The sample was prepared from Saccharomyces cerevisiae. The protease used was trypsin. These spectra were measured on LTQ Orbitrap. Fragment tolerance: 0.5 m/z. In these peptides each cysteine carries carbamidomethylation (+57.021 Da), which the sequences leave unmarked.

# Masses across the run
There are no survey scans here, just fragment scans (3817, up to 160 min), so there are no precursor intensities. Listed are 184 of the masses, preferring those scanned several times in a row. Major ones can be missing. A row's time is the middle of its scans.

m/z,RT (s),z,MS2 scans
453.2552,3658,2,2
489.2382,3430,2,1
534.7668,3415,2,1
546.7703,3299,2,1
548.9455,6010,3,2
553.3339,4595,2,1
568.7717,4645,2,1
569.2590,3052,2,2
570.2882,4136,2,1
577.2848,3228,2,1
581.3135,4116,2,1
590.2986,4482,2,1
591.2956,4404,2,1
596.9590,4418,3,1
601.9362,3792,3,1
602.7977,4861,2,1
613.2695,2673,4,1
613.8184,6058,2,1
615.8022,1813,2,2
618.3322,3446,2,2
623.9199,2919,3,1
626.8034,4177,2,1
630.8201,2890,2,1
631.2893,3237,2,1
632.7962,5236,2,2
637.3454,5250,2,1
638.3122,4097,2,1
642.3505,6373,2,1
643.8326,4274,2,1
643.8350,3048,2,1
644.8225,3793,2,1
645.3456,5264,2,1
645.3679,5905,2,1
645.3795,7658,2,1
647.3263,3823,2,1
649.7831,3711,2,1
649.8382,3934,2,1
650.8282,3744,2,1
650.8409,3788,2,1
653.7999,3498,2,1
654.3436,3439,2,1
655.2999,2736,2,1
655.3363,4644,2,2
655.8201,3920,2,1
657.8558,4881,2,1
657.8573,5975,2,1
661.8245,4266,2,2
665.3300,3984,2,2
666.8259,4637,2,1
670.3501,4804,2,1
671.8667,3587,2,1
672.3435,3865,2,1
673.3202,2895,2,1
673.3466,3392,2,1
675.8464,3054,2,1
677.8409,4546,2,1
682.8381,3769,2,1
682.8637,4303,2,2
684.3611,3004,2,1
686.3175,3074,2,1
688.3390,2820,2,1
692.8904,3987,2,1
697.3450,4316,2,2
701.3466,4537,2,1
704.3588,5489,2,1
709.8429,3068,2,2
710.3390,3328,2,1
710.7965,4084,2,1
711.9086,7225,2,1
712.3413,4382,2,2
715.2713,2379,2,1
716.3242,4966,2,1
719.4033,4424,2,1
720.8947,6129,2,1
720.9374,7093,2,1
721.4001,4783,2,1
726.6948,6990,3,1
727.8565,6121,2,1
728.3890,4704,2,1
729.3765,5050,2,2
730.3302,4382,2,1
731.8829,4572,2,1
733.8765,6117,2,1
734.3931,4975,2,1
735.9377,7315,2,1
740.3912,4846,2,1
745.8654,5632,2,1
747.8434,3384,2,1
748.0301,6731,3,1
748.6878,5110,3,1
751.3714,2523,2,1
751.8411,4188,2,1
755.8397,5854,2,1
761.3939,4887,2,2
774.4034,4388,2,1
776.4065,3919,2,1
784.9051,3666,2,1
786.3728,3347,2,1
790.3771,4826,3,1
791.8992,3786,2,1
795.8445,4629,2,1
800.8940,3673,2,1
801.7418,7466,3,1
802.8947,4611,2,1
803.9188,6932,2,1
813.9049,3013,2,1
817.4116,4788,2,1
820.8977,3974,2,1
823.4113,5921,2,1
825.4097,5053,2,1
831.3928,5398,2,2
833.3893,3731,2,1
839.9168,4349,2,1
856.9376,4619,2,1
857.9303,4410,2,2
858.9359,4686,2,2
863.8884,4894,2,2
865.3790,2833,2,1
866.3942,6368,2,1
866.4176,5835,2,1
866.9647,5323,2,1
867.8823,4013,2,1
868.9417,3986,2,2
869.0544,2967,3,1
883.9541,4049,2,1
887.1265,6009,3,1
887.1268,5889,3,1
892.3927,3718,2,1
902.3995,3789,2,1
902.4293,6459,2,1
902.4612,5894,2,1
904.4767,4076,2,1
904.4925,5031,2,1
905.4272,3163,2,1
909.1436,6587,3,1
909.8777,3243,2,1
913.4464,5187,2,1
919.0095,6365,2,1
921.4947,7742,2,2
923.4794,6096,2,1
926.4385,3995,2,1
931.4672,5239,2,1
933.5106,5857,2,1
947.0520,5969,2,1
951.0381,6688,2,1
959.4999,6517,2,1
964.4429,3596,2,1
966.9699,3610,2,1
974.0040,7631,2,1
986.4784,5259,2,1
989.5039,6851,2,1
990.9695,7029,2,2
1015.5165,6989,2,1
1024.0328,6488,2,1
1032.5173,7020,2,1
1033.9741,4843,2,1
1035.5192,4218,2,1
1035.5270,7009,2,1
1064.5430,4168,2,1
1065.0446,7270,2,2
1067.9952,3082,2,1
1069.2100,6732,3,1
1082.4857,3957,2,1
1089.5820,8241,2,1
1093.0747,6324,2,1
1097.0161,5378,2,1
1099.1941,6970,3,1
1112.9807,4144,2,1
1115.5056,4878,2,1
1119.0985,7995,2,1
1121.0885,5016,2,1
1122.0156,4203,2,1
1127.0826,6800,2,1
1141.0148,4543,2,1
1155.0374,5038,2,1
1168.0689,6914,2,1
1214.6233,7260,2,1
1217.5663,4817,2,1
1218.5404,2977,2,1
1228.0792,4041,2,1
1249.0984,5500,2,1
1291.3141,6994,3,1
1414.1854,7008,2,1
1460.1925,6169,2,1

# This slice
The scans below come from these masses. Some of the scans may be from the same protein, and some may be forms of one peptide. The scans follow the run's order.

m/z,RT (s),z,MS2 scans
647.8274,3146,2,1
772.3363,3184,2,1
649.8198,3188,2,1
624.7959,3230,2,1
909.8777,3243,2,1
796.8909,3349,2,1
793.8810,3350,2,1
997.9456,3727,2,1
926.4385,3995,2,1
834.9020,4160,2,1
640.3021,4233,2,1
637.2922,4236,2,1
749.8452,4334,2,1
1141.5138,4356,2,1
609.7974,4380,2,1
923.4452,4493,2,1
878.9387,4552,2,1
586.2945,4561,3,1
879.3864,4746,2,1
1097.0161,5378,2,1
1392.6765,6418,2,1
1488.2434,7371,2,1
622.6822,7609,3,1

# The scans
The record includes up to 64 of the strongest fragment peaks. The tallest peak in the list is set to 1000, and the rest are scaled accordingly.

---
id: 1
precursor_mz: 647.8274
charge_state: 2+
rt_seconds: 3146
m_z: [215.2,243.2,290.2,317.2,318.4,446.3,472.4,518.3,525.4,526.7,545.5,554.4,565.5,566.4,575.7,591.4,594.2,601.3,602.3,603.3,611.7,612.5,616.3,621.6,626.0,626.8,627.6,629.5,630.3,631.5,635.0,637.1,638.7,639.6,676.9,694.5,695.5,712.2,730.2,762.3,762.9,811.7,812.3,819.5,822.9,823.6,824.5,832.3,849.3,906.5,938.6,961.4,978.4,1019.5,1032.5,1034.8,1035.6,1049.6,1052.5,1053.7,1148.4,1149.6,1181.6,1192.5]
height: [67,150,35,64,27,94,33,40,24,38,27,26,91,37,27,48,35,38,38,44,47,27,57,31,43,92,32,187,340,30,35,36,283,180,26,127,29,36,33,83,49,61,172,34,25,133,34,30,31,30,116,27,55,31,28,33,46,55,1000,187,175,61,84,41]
Assigned peaks: 565.5: y5+, 694.5: y6+ +E, 823.6: y7+ +E, 938.6: y8+ +D, 1052.5: y9+ +N, 1181.6: y10+ +E, 591.4: y10++, 243.2: b2+ +IE, 472.4: b4+ +ND, 601.3: b5+ +E, 1035.6: y9-NH3+, 215.2: a2+, 638.7: precursor-H2O++, 566.4: y5+ iso1, 695.5: y6+ iso1, 824.5: y7+ iso1, 1053.7: y9+ iso1
Ranking: {"IENDEELEAVK(+6)": "confident, 99%"}

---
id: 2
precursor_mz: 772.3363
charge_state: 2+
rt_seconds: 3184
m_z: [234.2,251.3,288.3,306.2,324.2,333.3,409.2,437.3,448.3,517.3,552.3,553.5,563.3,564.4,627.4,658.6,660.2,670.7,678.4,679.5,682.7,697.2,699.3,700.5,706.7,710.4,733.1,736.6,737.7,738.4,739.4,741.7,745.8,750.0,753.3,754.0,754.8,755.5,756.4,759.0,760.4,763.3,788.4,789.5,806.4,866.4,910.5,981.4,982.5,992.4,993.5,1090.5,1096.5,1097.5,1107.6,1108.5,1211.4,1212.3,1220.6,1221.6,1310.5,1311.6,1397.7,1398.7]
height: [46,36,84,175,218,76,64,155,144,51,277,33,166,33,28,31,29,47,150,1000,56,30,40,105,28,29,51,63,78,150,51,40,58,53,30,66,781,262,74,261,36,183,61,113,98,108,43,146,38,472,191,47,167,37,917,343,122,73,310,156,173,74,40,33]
Assigned peaks: 234.2: y2+ +SK, 333.3: y3+ +V, 448.3: y4+ +D, 563.3: y5+ +D, 678.4: y6+ +D, 806.4: y7+ +Q, 992.4: y8+ +W, 1107.6: y9+ +D, 1220.6: y10+ +I, 679.5: y11++ +H, 324.2: b3+ +GEH, 437.3: b4+ +I, 552.3: b5+ +D, 738.4: b6+ +W, 866.4: b7+ +Q, 981.4: b8+ +D, 1096.5: b9+ +D, 1211.4: b10+ +D, 1310.5: b11+ +V, 1397.7: b12+ +S, 788.4: y7-H2O+, 1090.5: y9-NH3+, 306.2: b3-H2O+, 710.4: a6+, 763.3: precursor-H2O++, 553.5: b5+ iso1, 564.4: y5+ iso1, 739.4: b6+ iso1, 982.5: b8+ iso1, 993.5: y8+ iso1, 1097.5: b9+ iso1, 1108.5: y9+ iso1, 1212.3: b10+ iso1, 1221.6: y10+ iso1, 1311.6: b11+ iso1, 1398.7: b12+ iso1
Ranking: {"GEHIDWQDDDVSK": "confident, 99%"}

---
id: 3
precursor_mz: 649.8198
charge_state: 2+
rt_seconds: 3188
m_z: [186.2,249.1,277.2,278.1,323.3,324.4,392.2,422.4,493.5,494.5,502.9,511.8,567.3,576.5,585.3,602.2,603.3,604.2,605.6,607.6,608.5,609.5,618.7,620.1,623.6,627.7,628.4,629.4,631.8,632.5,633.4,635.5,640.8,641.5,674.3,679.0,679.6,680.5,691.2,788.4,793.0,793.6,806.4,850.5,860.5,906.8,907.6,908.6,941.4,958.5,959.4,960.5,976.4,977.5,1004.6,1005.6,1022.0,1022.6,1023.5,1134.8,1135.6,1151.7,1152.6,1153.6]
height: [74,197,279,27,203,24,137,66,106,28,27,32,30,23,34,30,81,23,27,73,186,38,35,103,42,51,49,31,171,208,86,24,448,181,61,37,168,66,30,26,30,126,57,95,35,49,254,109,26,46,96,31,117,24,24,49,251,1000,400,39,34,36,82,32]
Assigned peaks: 323.3: y3+ +GLK(+6), 422.4: y4+ +V, 493.5: y5+ +A, 608.5: y6+ +D, 679.6: y7+ +A, 793.6: y8+ +N, 850.5: y9+ +G, 907.6: y10+ +G, 1022.6: y11+ +D, 511.8: y11++, 1151.7: y12+ +E, 576.5: y12++, 277.2: b2+ +FE, 392.2: b3+ +D, 620.1: b6+ +GGN, 691.2: b7+ +A, 806.4: b8+ +D, 976.4: b10+ +AV, 1004.6: y11-H2O+, 1134.8: y12-NH3+, 602.2: b6-H2O+, 603.3: b6-NH3+, 674.3: b7-NH3+, 788.4: b8-H2O+, 860.5: b9-NH3+, 958.5: b10-H2O+, 959.4: b10-NH3+, 249.1: a2+, 640.8: precursor-H2O++, 494.5: y5+ iso1, 604.2: b6-NH3+ iso1, 609.5: y6+ iso1, 680.5: y7+ iso1, 908.6: y10+ iso1, 960.5: b10-NH3+ iso1, 977.5: b10+ iso1, 1023.5: y11+ iso1, 1135.6: y12-NH3+ iso1
Ranking: {"FEDGGNADAVGLK(+6)": "confident, 99%"}

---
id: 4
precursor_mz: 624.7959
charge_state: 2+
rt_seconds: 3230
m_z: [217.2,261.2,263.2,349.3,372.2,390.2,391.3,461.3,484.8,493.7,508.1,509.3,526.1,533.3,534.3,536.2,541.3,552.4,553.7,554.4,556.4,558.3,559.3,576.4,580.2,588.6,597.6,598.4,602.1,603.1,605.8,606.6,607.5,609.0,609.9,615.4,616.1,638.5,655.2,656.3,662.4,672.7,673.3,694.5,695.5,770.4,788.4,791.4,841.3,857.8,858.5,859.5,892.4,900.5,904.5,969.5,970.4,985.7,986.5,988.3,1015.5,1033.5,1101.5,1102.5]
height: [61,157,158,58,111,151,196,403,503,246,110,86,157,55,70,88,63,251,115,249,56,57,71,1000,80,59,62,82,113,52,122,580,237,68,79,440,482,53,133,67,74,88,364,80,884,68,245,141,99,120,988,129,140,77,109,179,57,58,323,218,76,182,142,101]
Assigned peaks: 695.5: y6+, 858.5: y7+ +Y, 986.5: y8+ +Q, 1101.5: y9+ +D, 263.2: b2+ +FD, 391.3: b3+ +Q, 554.4: b4+ +Y, 969.5: y8-NH3+, 536.2: b4-H2O+, 616.1: precursor-H2O++, 859.5: y7+ iso1, 970.4: y8-NH3+ iso1, 1102.5: y9+ iso1
Ranking: {"FDQYLDAENK(+6)": "tentative, 40%"}

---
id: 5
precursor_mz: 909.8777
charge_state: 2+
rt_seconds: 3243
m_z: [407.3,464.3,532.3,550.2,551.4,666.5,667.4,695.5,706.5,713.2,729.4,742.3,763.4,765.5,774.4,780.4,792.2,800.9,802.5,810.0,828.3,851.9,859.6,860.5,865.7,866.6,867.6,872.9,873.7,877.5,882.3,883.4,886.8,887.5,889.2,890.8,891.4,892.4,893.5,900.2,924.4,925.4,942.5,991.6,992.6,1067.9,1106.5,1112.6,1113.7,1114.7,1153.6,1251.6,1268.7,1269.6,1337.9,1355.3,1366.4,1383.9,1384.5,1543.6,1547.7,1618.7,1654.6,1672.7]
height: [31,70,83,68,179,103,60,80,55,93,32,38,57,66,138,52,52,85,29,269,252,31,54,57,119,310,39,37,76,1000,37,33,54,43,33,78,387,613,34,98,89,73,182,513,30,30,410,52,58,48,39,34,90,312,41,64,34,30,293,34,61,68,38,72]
Assigned peaks: 464.3: y4+, 551.4: y5+ +S, 666.5: y6+ +D, 780.4: y7+ +N, 877.5: y8+ +P, 991.6: y9+ +N, 1106.5: y10+ +D, 1269.6: y11+ +Y, 1384.5: y12+ +D, 1547.7: y13+ +Y, 774.4: y13++, 1618.7: y14+ +A, 810.0: y14++, 550.2: b5+, 713.2: b6+ +Y, 828.3: b7+ +D, 942.5: b8+ +N, 1153.6: b10+ +PN, 1268.7: b11+ +D, 1543.6: b14+ +SGM, 1672.7: b15+ +E, 763.4: y7-NH3+, 859.6: y8-H2O+, 800.9: y14-H2O++, 532.3: b5-H2O+, 695.5: b6-H2O+, 924.4: b8-H2O+, 992.6: y9+ iso1
Ranking: {"VTAYDYDNPNDSGMEK": "confident, 99%"}

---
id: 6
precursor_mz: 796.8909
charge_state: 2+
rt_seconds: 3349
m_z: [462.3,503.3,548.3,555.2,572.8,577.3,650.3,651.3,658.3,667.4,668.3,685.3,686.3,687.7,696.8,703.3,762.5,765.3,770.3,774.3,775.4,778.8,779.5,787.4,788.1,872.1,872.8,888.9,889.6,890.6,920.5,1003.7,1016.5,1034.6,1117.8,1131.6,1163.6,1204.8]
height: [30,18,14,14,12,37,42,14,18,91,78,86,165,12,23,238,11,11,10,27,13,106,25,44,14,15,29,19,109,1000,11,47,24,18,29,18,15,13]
Assigned peaks: 890.6: y8+, 1003.7: y9+ +I, 1117.8: y10+ +N, 696.8: y13++ +STS, 703.3: b7+, 685.3: b7-H2O+, 686.3: b7-NH3+
Ranking: {"AESTSNIPPLDGEEK(+6)": "fairly confident, 90%"}

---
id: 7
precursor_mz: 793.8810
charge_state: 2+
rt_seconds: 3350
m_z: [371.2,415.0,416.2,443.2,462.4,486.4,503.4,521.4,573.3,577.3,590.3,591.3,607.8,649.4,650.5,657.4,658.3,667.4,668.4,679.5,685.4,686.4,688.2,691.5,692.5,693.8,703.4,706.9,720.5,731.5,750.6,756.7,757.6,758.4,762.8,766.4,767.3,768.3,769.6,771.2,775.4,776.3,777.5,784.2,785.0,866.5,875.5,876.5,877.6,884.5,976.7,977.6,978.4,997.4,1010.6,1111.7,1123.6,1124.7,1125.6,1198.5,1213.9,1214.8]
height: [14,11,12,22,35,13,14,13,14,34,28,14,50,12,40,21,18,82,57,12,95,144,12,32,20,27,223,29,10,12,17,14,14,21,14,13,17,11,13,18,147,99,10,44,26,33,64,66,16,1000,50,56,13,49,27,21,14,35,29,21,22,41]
Compared with scan 6, the neutral mass is about 6.02 Da lighter. Shared peaks include that scan's b7+. Moved by the same mass, divided by the ion's charge: that scan's y8+ to 884.5, y9+ to 997.4, y10+ to 1111.7, y13++ to 693.8.
Assigned peaks: 462.4: y4+, 577.3: y5+ +D, 884.5: y8+ +PPL, 997.4: y9+ +I, 1111.7: y10+ +N, 1198.5: y11+ +S, 650.5: y12++ +T, 693.8: y13++ +S, 758.4: y14++ +E, 590.3: b6+, 703.4: b7+ +I, 1010.6: b10+ +PPL, 866.5: y8-H2O+, 685.4: b7-H2O+, 686.4: b7-NH3+, 785.0: precursor-H2O++, 591.3: b6+ iso1
Ranking: {"AESTSNIPPLDGEEK": "confident, 99%"}

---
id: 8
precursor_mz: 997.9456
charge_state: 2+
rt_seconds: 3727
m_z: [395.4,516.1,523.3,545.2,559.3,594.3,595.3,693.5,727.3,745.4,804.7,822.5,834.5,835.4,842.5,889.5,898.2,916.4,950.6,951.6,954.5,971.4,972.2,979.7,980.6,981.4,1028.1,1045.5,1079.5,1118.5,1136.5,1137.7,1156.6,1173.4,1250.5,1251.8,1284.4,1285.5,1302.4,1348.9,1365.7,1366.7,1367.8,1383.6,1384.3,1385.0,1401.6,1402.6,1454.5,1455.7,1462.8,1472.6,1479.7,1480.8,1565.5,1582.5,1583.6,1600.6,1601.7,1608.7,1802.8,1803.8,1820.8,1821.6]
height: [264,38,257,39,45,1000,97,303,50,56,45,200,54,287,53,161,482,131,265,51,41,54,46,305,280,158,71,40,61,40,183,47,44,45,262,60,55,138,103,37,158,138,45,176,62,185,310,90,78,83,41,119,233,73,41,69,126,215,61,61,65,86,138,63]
Assigned peaks: 395.4: y3+ +GYR, 523.3: y4+ +Q, 594.3: y5+ +A, 693.5: y6+ +V, 822.5: y7+ +E, 950.6: y8+ +Q, 1079.5: y9+ +E, 1136.5: y10+ +G, 1250.5: y11+ +N, 1365.7: y12+ +D, 1479.7: y13+ +N, 1608.7: y14+ +E, 898.2: y15++ +W, 745.4: b6+, 916.4: b8+ +NG, 1045.5: b9+ +E, 1173.4: b10+ +Q, 1302.4: b11+ +E, 1401.6: b12+ +V, 1472.6: b13+ +A, 1600.6: b14+ +Q, 1820.8: b16+ +GY, 1118.5: y10-H2O+, 1462.8: y13-NH3+, 727.3: b6-H2O+, 842.5: b7-NH3+, 1156.6: b10-NH3+, 1284.4: b11-H2O+, 1285.5: b11-NH3+, 1383.6: b12-H2O+, 1454.5: b13-H2O+, 1455.7: b13-NH3+, 1583.6: b14-NH3+, 1802.8: b16-H2O+, 1803.8: b16-NH3+, 595.3: y5+ iso1, 951.6: y8+ iso1, 1137.7: y10+ iso1, 1366.7: y12+ iso1, 1402.6: b12+ iso1, 1480.8: y13+ iso1, 1601.7: b14+ iso1, 1821.6: b16+ iso1
Ranking: {"VTWENDNGEQEVAQGYR": "confident, 99%"}

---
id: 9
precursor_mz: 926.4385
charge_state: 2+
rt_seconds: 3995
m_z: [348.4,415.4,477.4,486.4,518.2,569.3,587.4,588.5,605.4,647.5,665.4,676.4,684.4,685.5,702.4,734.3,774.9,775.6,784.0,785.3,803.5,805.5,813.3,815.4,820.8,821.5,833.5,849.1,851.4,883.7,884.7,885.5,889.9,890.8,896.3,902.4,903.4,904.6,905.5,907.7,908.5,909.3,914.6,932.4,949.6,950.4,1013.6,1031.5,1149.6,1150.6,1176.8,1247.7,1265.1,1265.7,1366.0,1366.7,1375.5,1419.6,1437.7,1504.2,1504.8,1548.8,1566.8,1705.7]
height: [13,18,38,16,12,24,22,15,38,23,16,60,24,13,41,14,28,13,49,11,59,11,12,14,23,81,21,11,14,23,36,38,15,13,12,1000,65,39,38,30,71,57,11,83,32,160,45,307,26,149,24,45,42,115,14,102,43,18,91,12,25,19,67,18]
Assigned peaks: 908.5: y8+, 1150.6: y10+ +LE, 1265.7: y11+ +D, 1366.7: y12+ +T, 1437.7: y13+ +A, 1566.8: y14+ +E, 784.0: y14++, 833.5: y15++ +V, 587.4: b5+, 702.4: b6+ +D, 1247.7: y11-H2O+, 1548.8: y14-H2O+, 569.3: b5-H2O+, 684.4: b6-H2O+, 1013.6: a9+, 685.5: b6-H2O+ iso1
Ranking: {"WVEATDLEPEAQESNK(+6)": "confident, 99%"}

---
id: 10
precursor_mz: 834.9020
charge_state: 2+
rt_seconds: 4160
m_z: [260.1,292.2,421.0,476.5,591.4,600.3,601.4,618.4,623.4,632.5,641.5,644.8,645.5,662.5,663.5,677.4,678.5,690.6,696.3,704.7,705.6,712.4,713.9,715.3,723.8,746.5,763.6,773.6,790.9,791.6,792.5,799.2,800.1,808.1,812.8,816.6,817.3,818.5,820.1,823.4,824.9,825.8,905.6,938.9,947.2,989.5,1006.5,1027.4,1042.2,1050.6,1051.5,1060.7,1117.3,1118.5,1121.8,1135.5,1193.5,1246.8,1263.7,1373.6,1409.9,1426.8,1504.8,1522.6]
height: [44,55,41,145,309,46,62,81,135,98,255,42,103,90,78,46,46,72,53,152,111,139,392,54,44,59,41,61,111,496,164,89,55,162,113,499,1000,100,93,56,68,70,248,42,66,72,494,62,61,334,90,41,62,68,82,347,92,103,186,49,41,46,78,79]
Assigned peaks: 476.5: y4+, 591.4: y5+ +D, 704.7: y6+ +L, 791.6: y7+ +S, 905.6: y8+ +N, 1006.5: y9+ +T, 1135.5: y10+ +E, 1263.7: y11+ +Q, 632.5: y11++, 1426.8: y12+ +Y, 713.9: y12++, 1193.5: b10+, 773.6: y7-H2O+, 989.5: y9-NH3+, 1118.5: y10-NH3+, 1246.8: y11-NH3+, 623.4: y11-H2O++, 645.5: b5-H2O+, 746.5: b6-H2O+, 1060.7: b9-H2O+, 1504.8: b13-H2O+, 792.5: y7+ iso1
Ranking: {"ELYQETNSLDSELK": "confident, 99%"}

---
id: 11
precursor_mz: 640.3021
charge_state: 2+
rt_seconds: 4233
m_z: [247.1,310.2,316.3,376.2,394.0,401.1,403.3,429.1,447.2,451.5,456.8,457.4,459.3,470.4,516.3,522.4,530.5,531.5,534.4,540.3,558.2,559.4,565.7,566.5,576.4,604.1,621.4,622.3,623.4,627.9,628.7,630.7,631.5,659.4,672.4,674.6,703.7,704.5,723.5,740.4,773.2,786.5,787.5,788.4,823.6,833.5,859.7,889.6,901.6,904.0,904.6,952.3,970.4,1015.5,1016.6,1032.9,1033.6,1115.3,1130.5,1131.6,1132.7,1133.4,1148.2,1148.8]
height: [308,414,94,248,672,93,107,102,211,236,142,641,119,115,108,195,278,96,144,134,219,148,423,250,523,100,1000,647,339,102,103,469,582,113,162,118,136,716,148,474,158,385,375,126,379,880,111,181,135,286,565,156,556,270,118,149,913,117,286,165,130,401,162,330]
Assigned peaks: 316.3: y2+ +YK(+6), 576.4: y4+ +LF, 704.5: y5+ +Q, 833.5: y6+ +E, 904.6: y7+ +A, 1033.6: y8+ +E, 1148.8: y9+ +D, 247.1: b2+ +MD, 376.2: b3+ +E, 447.2: b4+ +A, 1015.5: y8-H2O+, 1130.5: y9-H2O+, 429.1: b4-H2O+, 558.2: b5-H2O+, 631.5: precursor-H2O++, 1016.6: y8-H2O+ iso1, 1131.6: y9-H2O+ iso1
Ranking: {"MDEAEQLFYK(+6)": "confident, 99%"}

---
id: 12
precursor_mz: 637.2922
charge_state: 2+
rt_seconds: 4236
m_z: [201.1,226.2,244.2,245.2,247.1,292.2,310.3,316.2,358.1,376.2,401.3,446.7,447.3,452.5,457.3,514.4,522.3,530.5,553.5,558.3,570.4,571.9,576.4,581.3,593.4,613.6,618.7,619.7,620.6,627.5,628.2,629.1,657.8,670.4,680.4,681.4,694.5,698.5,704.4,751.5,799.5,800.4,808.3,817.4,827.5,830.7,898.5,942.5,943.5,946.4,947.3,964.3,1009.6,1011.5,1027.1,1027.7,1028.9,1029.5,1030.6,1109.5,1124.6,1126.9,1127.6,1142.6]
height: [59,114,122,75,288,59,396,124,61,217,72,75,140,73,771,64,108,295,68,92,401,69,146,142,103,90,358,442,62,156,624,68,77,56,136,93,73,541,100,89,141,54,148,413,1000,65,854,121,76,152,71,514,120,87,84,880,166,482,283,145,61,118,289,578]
Relative to scan 11, the neutral mass is about 6.02 Da lighter. Recurring here: that scan's b2+, b3+ and b4+. Shifted by that mass: scan 11's y2+ to 310.3, y4+ to 570.4, y5+ to 698.5, y6+ to 827.5, y7+ to 898.5.
Assigned peaks: 310.3: y2+ +YK, 457.3: y3+ +F, 570.4: y4+ +L, 698.5: y5+ +Q, 827.5: y6+ +E, 898.5: y7+ +A, 1027.7: y8+ +E, 514.4: y8++, 1142.6: y9+ +D, 571.9: y9++, 247.1: b2+ +MD, 376.2: b3+ +E, 447.3: b4+ +A, 576.4: b5+ +E, 704.4: b6+ +Q, 817.4: b7+ +L, 964.3: b8+ +F, 1127.6: b9+ +Y, 292.2: y2-H2O+, 553.5: y4-NH3+, 680.4: y5-H2O+, 1009.6: y8-H2O+, 1124.6: y9-H2O+, 358.1: b3-H2O+, 558.3: b5-H2O+, 799.5: b7-H2O+, 946.4: b8-H2O+, 1109.5: b9-H2O+, 628.2: precursor-H2O++, 947.3: b8-H2O+ iso1, 1028.9: y8+ iso1
Ranking: {"MDEAEQLFYK": "confident, 99%"}

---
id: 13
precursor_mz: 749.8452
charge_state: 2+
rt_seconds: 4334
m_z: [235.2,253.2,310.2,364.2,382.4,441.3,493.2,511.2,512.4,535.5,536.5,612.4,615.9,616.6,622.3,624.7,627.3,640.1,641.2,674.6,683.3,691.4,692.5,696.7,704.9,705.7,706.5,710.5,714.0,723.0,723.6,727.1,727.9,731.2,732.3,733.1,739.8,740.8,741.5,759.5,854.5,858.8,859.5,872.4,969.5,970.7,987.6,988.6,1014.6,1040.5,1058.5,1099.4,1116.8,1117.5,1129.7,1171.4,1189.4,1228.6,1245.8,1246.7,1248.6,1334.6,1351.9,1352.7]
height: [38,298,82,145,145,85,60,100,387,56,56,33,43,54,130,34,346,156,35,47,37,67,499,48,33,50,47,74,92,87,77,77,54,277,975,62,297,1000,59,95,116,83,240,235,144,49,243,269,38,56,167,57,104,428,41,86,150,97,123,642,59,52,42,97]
Assigned peaks: 859.5: y7+, 988.6: y8+ +E, 1117.5: y9+ +E, 1246.7: y10+ +E, 692.5: y11++ +H, 253.2: b2+ +DH, 382.4: b3+ +E, 511.2: b4+ +E, 640.1: b5+ +E, 1228.6: y10-H2O+, 235.2: b2-H2O+, 364.2: b3-H2O+, 493.2: b4-H2O+, 622.3: b5-H2O+, 612.4: a5+, 740.8: precursor-H2O++, 641.2: b5+ iso1
Ranking: {"DHEEELIDAMYK(+6)": "leaning, 80%"}

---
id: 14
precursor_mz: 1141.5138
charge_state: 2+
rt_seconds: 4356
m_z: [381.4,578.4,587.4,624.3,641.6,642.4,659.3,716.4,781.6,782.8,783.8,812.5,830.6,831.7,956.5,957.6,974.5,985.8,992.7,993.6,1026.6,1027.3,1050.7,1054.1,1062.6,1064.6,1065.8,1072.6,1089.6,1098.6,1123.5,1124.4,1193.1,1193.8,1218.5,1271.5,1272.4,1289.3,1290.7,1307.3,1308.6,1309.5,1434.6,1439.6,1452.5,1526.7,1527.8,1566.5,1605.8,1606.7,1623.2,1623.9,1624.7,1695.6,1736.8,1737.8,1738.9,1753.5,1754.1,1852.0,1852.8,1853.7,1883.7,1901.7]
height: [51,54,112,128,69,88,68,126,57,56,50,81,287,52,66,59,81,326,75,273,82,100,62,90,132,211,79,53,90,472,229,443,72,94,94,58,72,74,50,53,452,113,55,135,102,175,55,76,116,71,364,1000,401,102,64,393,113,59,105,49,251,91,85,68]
Assigned peaks: 587.4: y5+, 716.4: y6+ +E, 830.6: y7+ +N, 993.6: y8+ +Y, 1064.6: y9+ +A, 1193.8: y10+ +E, 1308.6: y11+ +D, 1439.6: y12+ +M, 1526.7: y13+ +S, 1623.9: y14+ +P, 1737.8: y15+ +N, 1852.8: y16+ +D, 1027.3: y18++ +SI, 1062.6: y19++ +A, 659.3: b7+, 974.5: b10+ +PSM, 1089.6: b11+ +D, 1218.5: b12+ +E, 1289.3: b13+ +A, 1452.5: b14+ +Y, 1566.5: b15+ +N, 1695.6: b16+ +E, 1290.7: y11-H2O+, 1605.8: y14-H2O+, 642.4: b7-NH3+, 956.5: b10-H2O+, 1072.6: b11-NH3+, 1271.5: b13-H2O+, 1272.4: b13-NH3+, 1434.6: b14-H2O+, 812.5: y14++ or y7-H2O+, 831.7: y7+ iso1, 1065.8: y9+ iso1, 1309.5: y11+ iso1, 1527.8: y13+ iso1, 1624.7: y14+ iso1, 1738.9: y15+ iso1, 1853.7: y16+ iso1
Ranking: {"ASASIDNPSMDEAYNESLYAK(+6)": "confident, 99%"}

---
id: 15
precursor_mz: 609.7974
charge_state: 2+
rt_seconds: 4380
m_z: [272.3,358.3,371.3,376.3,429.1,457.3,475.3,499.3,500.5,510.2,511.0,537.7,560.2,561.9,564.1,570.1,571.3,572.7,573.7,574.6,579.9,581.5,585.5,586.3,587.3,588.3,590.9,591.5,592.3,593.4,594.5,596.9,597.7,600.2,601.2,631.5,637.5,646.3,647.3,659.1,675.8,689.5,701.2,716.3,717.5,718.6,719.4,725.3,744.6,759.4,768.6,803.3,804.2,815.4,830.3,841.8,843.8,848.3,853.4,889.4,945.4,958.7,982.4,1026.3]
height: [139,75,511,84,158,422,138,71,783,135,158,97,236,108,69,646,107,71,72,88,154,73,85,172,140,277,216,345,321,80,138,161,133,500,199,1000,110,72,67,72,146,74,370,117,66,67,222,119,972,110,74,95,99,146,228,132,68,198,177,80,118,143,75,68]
Assigned peaks: 371.3: y3+ +PVR, 500.5: y4+ +E, 631.5: y5+ +M, 744.6: y6+ +L, 843.8: y7+ +V, 958.7: y8+ +D, 376.3: b3+ +EMD, 475.3: b4+ +V, 588.3: b5+ +L, 719.4: b6+ +M, 848.3: b7+ +E, 945.4: b8+ +P, 358.3: b3-H2O+, 457.3: b4-H2O+, 830.3: b7-H2O+
Ranking: {"EMDVLMEPVR": "confident, 99%"}

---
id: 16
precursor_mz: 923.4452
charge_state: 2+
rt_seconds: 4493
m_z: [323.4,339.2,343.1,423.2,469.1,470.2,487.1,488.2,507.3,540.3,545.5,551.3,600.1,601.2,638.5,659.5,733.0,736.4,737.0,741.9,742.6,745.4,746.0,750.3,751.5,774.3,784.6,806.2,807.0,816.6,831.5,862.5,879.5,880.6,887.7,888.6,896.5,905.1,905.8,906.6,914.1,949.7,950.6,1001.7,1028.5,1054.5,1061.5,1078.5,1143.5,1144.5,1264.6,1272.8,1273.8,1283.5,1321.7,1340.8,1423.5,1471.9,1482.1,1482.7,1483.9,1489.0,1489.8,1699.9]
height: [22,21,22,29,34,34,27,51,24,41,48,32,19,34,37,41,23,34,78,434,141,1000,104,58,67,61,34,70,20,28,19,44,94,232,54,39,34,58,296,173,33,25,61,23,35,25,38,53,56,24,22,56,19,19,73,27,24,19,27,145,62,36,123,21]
Assigned peaks: 784.6: y6+, 1028.5: y8+ +DE, 1143.5: y9+ +D, 1482.7: y12+ +PIE, 741.9: y12++, 540.3: y4-NH3+, 896.5: y7-NH3+, 1144.5: y9+ iso1, 1483.9: y12+ iso1
Ranking: {"AYEPIEDDENLQYIK(+6)": "confident, 99%"}

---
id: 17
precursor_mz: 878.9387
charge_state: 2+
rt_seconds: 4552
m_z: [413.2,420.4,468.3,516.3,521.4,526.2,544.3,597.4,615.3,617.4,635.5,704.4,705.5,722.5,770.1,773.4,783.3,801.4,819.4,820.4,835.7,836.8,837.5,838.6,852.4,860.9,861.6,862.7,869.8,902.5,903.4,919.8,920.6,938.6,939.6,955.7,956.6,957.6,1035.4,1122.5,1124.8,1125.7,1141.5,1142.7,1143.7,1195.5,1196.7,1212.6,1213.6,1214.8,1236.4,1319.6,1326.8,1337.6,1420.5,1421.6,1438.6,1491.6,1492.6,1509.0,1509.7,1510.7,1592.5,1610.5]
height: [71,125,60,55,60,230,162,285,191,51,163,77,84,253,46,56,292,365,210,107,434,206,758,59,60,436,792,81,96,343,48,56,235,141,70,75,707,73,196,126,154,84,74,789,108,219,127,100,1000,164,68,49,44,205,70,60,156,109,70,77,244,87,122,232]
Assigned peaks: 956.6: y9+, 1142.7: y10+ +W, 1213.6: y11+ +A, 1326.8: y12+ +I, 544.3: b5+, 615.3: b6+ +A, 801.4: b7+ +W, 1195.5: y11-H2O+, 705.5: y13-H2O++, 413.2: b4-H2O+, 526.2: b5-H2O+, 597.4: b6-H2O+, 783.3: b7-H2O+, 1212.6: b11-H2O+, 516.3: a5+, 773.4: a7+, 869.8: precursor-H2O++, 957.6: y9+ iso1, 1143.7: y10+ iso1, 1196.7: y11-H2O+ iso1, 1214.8: y11+ iso1
Ranking: {"AEETIAWLDSNTTATK(+6)": "fairly confident, 90%"}

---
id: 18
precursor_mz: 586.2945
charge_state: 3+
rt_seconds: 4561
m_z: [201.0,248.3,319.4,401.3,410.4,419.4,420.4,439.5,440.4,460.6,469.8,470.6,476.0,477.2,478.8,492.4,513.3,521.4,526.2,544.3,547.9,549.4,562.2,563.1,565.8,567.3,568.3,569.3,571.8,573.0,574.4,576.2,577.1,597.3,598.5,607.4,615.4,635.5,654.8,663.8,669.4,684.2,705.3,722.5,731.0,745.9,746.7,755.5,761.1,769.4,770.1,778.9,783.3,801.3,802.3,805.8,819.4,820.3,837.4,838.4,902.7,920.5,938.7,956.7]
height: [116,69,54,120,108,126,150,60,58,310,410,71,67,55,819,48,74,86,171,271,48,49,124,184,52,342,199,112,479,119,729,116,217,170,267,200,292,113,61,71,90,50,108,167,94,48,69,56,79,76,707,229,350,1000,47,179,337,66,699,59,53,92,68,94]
The same neutral mass as scan 17, in a different charge state and at about the same time. Shared peaks include scan 17's b5+, b6+, b7+ and y9+.
Assigned peaks: 956.7: y9+, 478.8: y9++, 571.8: y10++ +W, 607.4: y11++ +A, 663.8: y12++ +I, 778.9: y14++ +ET, 201.0: b2+ +AE, 544.3: b5+ +ETI, 615.4: b6+ +A, 801.3: b7+ +W, 598.5: y11-H2O++, 526.2: b5-H2O+, 597.3: b6-H2O+, 783.3: b7-H2O+, 802.3: b7+ iso1
Ranking: {"AEETIAWLDSNTTATK(+6)": "leaning, 75%"}

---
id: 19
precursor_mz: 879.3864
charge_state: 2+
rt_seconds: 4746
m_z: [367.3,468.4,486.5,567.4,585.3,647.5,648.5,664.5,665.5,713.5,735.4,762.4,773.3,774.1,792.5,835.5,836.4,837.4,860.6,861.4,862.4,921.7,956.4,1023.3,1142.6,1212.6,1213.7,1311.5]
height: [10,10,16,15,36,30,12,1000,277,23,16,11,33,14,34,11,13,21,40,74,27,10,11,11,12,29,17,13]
Assigned peaks: 735.4: y6+, 792.5: y7+ +G, 1212.6: y10+ +CME, 837.4: b7+, 647.5: y11-H2O++, 1213.7: y10+ iso1
Ranking: {"DMTVVCMEGPQFSTR": "fairly confident, 90%"}

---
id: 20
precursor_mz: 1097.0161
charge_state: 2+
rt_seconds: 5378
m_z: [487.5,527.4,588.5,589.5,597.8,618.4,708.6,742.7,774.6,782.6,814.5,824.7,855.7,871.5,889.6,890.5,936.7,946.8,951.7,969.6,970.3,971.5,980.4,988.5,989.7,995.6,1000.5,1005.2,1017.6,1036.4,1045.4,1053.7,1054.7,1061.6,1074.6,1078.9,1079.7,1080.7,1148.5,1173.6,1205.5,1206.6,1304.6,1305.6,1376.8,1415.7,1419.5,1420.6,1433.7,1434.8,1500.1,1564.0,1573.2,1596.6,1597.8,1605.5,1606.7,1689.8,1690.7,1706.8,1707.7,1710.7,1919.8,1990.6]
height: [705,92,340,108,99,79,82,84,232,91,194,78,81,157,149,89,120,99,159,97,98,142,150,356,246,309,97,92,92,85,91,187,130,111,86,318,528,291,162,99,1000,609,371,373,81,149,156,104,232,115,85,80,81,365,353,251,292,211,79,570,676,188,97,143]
Assigned peaks: 588.5: y6+, 1017.6: y9+ +QDW, 1148.5: y10+ +M, 1205.5: y11+ +G, 1304.6: y12+ +V, 1433.7: y13+ +E, 1596.6: y14+ +Y, 855.7: y15++ +I, 988.5: b9+, 1045.4: b10+ +G, 1419.5: b13+ +MQD, 1706.8: b15+ +WT, 1000.5: y9-NH3+, 1415.7: y13-H2O+, 995.6: y18-H2O++, 871.5: b8-H2O+, 971.5: b9-NH3+, 1689.8: b15-NH3+, 889.6: y8+ or b8+, 589.5: y6+ iso1, 989.7: b9+ iso1, 1206.6: y11+ iso1, 1305.6: y12+ iso1, 1420.6: b13+ iso1, 1434.8: y13+ iso1, 1597.8: y14+ iso1, 1690.7: b15-NH3+ iso1, 1707.7: b15+ iso1
Ranking: {"GQIGQIYEVGMQDWTPDAGK": "confident, 99%"}

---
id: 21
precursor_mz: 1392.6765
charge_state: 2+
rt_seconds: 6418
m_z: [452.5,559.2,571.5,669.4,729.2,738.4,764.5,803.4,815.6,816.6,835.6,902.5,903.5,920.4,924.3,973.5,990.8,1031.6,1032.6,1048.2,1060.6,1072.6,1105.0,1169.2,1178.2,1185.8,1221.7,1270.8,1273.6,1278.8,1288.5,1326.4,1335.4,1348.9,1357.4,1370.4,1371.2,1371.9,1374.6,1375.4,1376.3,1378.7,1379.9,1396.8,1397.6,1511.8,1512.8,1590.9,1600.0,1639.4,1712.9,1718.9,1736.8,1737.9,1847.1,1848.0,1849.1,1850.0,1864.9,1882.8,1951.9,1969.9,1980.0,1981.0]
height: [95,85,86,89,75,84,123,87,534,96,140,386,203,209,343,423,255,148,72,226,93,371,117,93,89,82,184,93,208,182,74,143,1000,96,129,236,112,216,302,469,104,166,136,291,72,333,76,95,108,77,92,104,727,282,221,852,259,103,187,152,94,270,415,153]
Assigned peaks: 571.5: y5+, 815.6: y7+ +PF, 902.5: y8+ +S, 973.5: y9+ +A, 1072.6: y10+ +V, 1185.8: y11+ +L, 1396.8: y13+ +PN, 1511.8: y14+ +D, 1736.8: y16+ +PK, 1980.0: y18+ +DQ, 990.8: y18++, 1048.2: y19++ +D, 1178.2: y21++ +FL, 1221.7: y22++ +S, 1278.8: y23++ +N, 1335.4: y24++ +L, 920.4: b8+, 1273.6: b11+ +QPK, 1712.9: b15+, 1882.8: b17+ +VA, 1969.9: b18+ +S, 1378.7: y13-H2O+, 1718.9: y16-H2O+, 1848.0: y17-NH3+, 1169.2: y21-H2O++, 559.2: b5-H2O+, 1031.6: b9-NH3+, 1951.9: b18-H2O+, 1864.9: y17+ or b17-H2O+, 816.6: y7+ iso1, 903.5: y8+ iso1, 1032.6: b9-NH3+ iso1, 1397.6: y13+ iso1, 1512.8: y14+ iso1, 1737.9: y16+ iso1, 1849.1: y17-NH3+ iso1, 1981.0: y18+ iso1
Ranking: {"DLNSFLDDQPKDPNLVASPFGGYFK": "confident, 99%"}

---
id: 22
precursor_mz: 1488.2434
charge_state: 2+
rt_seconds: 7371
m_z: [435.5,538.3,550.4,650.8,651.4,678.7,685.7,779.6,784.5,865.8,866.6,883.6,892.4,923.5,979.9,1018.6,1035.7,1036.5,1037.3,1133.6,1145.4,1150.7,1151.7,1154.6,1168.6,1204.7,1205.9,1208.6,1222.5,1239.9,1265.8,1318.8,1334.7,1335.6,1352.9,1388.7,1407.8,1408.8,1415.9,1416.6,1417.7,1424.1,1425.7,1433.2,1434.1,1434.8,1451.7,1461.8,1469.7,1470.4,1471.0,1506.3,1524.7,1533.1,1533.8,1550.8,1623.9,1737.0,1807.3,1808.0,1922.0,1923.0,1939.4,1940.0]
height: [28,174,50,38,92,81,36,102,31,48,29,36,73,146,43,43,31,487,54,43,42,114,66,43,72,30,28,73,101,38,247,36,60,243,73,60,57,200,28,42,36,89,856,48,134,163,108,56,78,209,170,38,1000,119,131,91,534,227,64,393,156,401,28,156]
Assigned peaks: 435.5: y3+ +LFR, 550.4: y4+ +D, 678.7: y6+ +GA, 779.6: y7+ +T, 892.4: y8+ +L, 1036.5: y10+ +GS, 1208.6: y12+ +GD, 1265.8: y13+ +G, 1425.7: y14+ +C, 1524.7: y15+ +V, 1623.9: y16+ +V, 1737.0: y17+ +L, 1808.0: y18+ +A, 1923.0: y19+ +D, 1154.6: y23++, 1388.7: y28++, 883.6: b9+, 1168.6: b12+ +GID, 1239.9: b13+ +A, 1352.9: b14+ +L, 1451.7: b15+ +V, 1550.8: b16+ +V, 1940.0: b20+, 1133.6: y11-H2O+, 1407.8: y14-H2O+, 1408.8: y14-NH3+, 538.3: b6-NH3+, 651.4: b7-NH3+, 923.5: b10-NH3+, 1035.7: b11-H2O+, 1150.7: b12-H2O+, 1222.5: b13-NH3+, 1334.7: b14-H2O+, 1335.6: b14-NH3+, 1434.8: b15-NH3+, 1533.8: b16-NH3+, 1922.0: b20-H2O+
Ranking: {"QAAGNLISQGIDALVVCGGDGSLTGADLFR": "confident, 99%"}

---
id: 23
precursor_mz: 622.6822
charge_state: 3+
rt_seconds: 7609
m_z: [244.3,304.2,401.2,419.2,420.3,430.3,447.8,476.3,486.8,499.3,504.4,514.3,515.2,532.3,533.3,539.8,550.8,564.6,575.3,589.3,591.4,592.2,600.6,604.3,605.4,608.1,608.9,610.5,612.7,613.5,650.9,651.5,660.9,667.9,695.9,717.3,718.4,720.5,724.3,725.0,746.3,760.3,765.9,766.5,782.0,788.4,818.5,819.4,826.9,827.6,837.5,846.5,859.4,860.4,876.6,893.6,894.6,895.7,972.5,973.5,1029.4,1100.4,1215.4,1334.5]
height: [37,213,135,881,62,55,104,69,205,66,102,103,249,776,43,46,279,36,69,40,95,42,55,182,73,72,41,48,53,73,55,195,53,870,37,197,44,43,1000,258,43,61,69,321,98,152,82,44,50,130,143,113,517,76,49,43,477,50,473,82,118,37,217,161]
Assigned peaks: 894.6: y8+, 447.8: y8++, 504.4: y9++ +L, 1334.5: y12+ +VVE, 667.9: y12++, 532.3: b5+, 859.4: b8+ +VVE, 430.3: b8++, 972.5: b9+ +L, 486.8: b9++, 650.9: b12++ +LTN, 766.5: y14-H2O++, 514.3: b5-H2O+, 515.2: b5-NH3+, 533.3: b5+ iso1, 895.7: y8+ iso1, 973.5: b9+ iso1
Ranking: {"TSKSKVVELLTNGTNFK": "fairly confident, 90%"}

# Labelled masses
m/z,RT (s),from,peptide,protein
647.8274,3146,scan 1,IENDEELEAVK(+6),BFR2
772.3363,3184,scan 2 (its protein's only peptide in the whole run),GEHIDWQDDDVSK,EDC3 (rests on one peptide)
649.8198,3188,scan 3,FEDGGNADAVGLK(+6),NEW1
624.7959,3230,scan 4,FDQYLDAENK(+6) (only a guess),"CDC3, if the peptide is right"
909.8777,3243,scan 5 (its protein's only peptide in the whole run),VTAYDYDNPNDSGMEK,VTC5 (rests on one peptide)
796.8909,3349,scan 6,AESTSNIPPLDGEEK(+6),SPT5
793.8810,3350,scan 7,AESTSNIPPLDGEEK,SPT5
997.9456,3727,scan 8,VTWENDNGEQEVAQGYR,GDH3
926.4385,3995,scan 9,WVEATDLEPEAQESNK(+6),URA7
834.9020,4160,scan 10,ELYQETNSLDSELK,BFR2
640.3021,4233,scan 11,MDEAEQLFYK(+6),ATP3
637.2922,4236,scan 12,MDEAEQLFYK,ATP3
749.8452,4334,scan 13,DHEEELIDAMYK(+6) (uncertain),"HFD1, if the peptide is right"
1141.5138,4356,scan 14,ASASIDNPSMDEAYNESLYAK(+6),YBL055C
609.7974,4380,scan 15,EMDVLMEPVR,MSS51
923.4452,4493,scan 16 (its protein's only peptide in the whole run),AYEPIEDDENLQYIK(+6),PFK26 (rests on one peptide)
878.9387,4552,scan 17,AEETIAWLDSNTTATK(+6),SSA2
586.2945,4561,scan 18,AEETIAWLDSNTTATK(+6) (uncertain),"SSA2, if the peptide is right"
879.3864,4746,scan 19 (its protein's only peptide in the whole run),DMTVVCMEGPQFSTR,MEU1 (rests on one peptide)
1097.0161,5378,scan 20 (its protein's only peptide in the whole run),GQIGQIYEVGMQDWTPDAGK,TAE1 (rests on one peptide)
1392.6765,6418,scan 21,DLNSFLDDQPKDPNLVASPFGGYFK,NEW1
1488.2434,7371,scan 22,QAAGNLISQGIDALVVCGGDGSLTGADLFR,PFK1
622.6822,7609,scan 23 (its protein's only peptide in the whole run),TSKSKVVELLTNGTNFK,GPT2 (rests on one peptide)

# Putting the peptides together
- Scans 1 and 10: 2 peptides of Protein BFR2 (BFR2, Q06631). These scans cover residues 274-287 and 516-526 of its 534 residues.
- Scans 3 and 21: 2 peptides of [NU+] prion formation protein 1 (NEW1, Q08972). These scans cover residues 8-32 and 1120-1132 of its 1196 residues.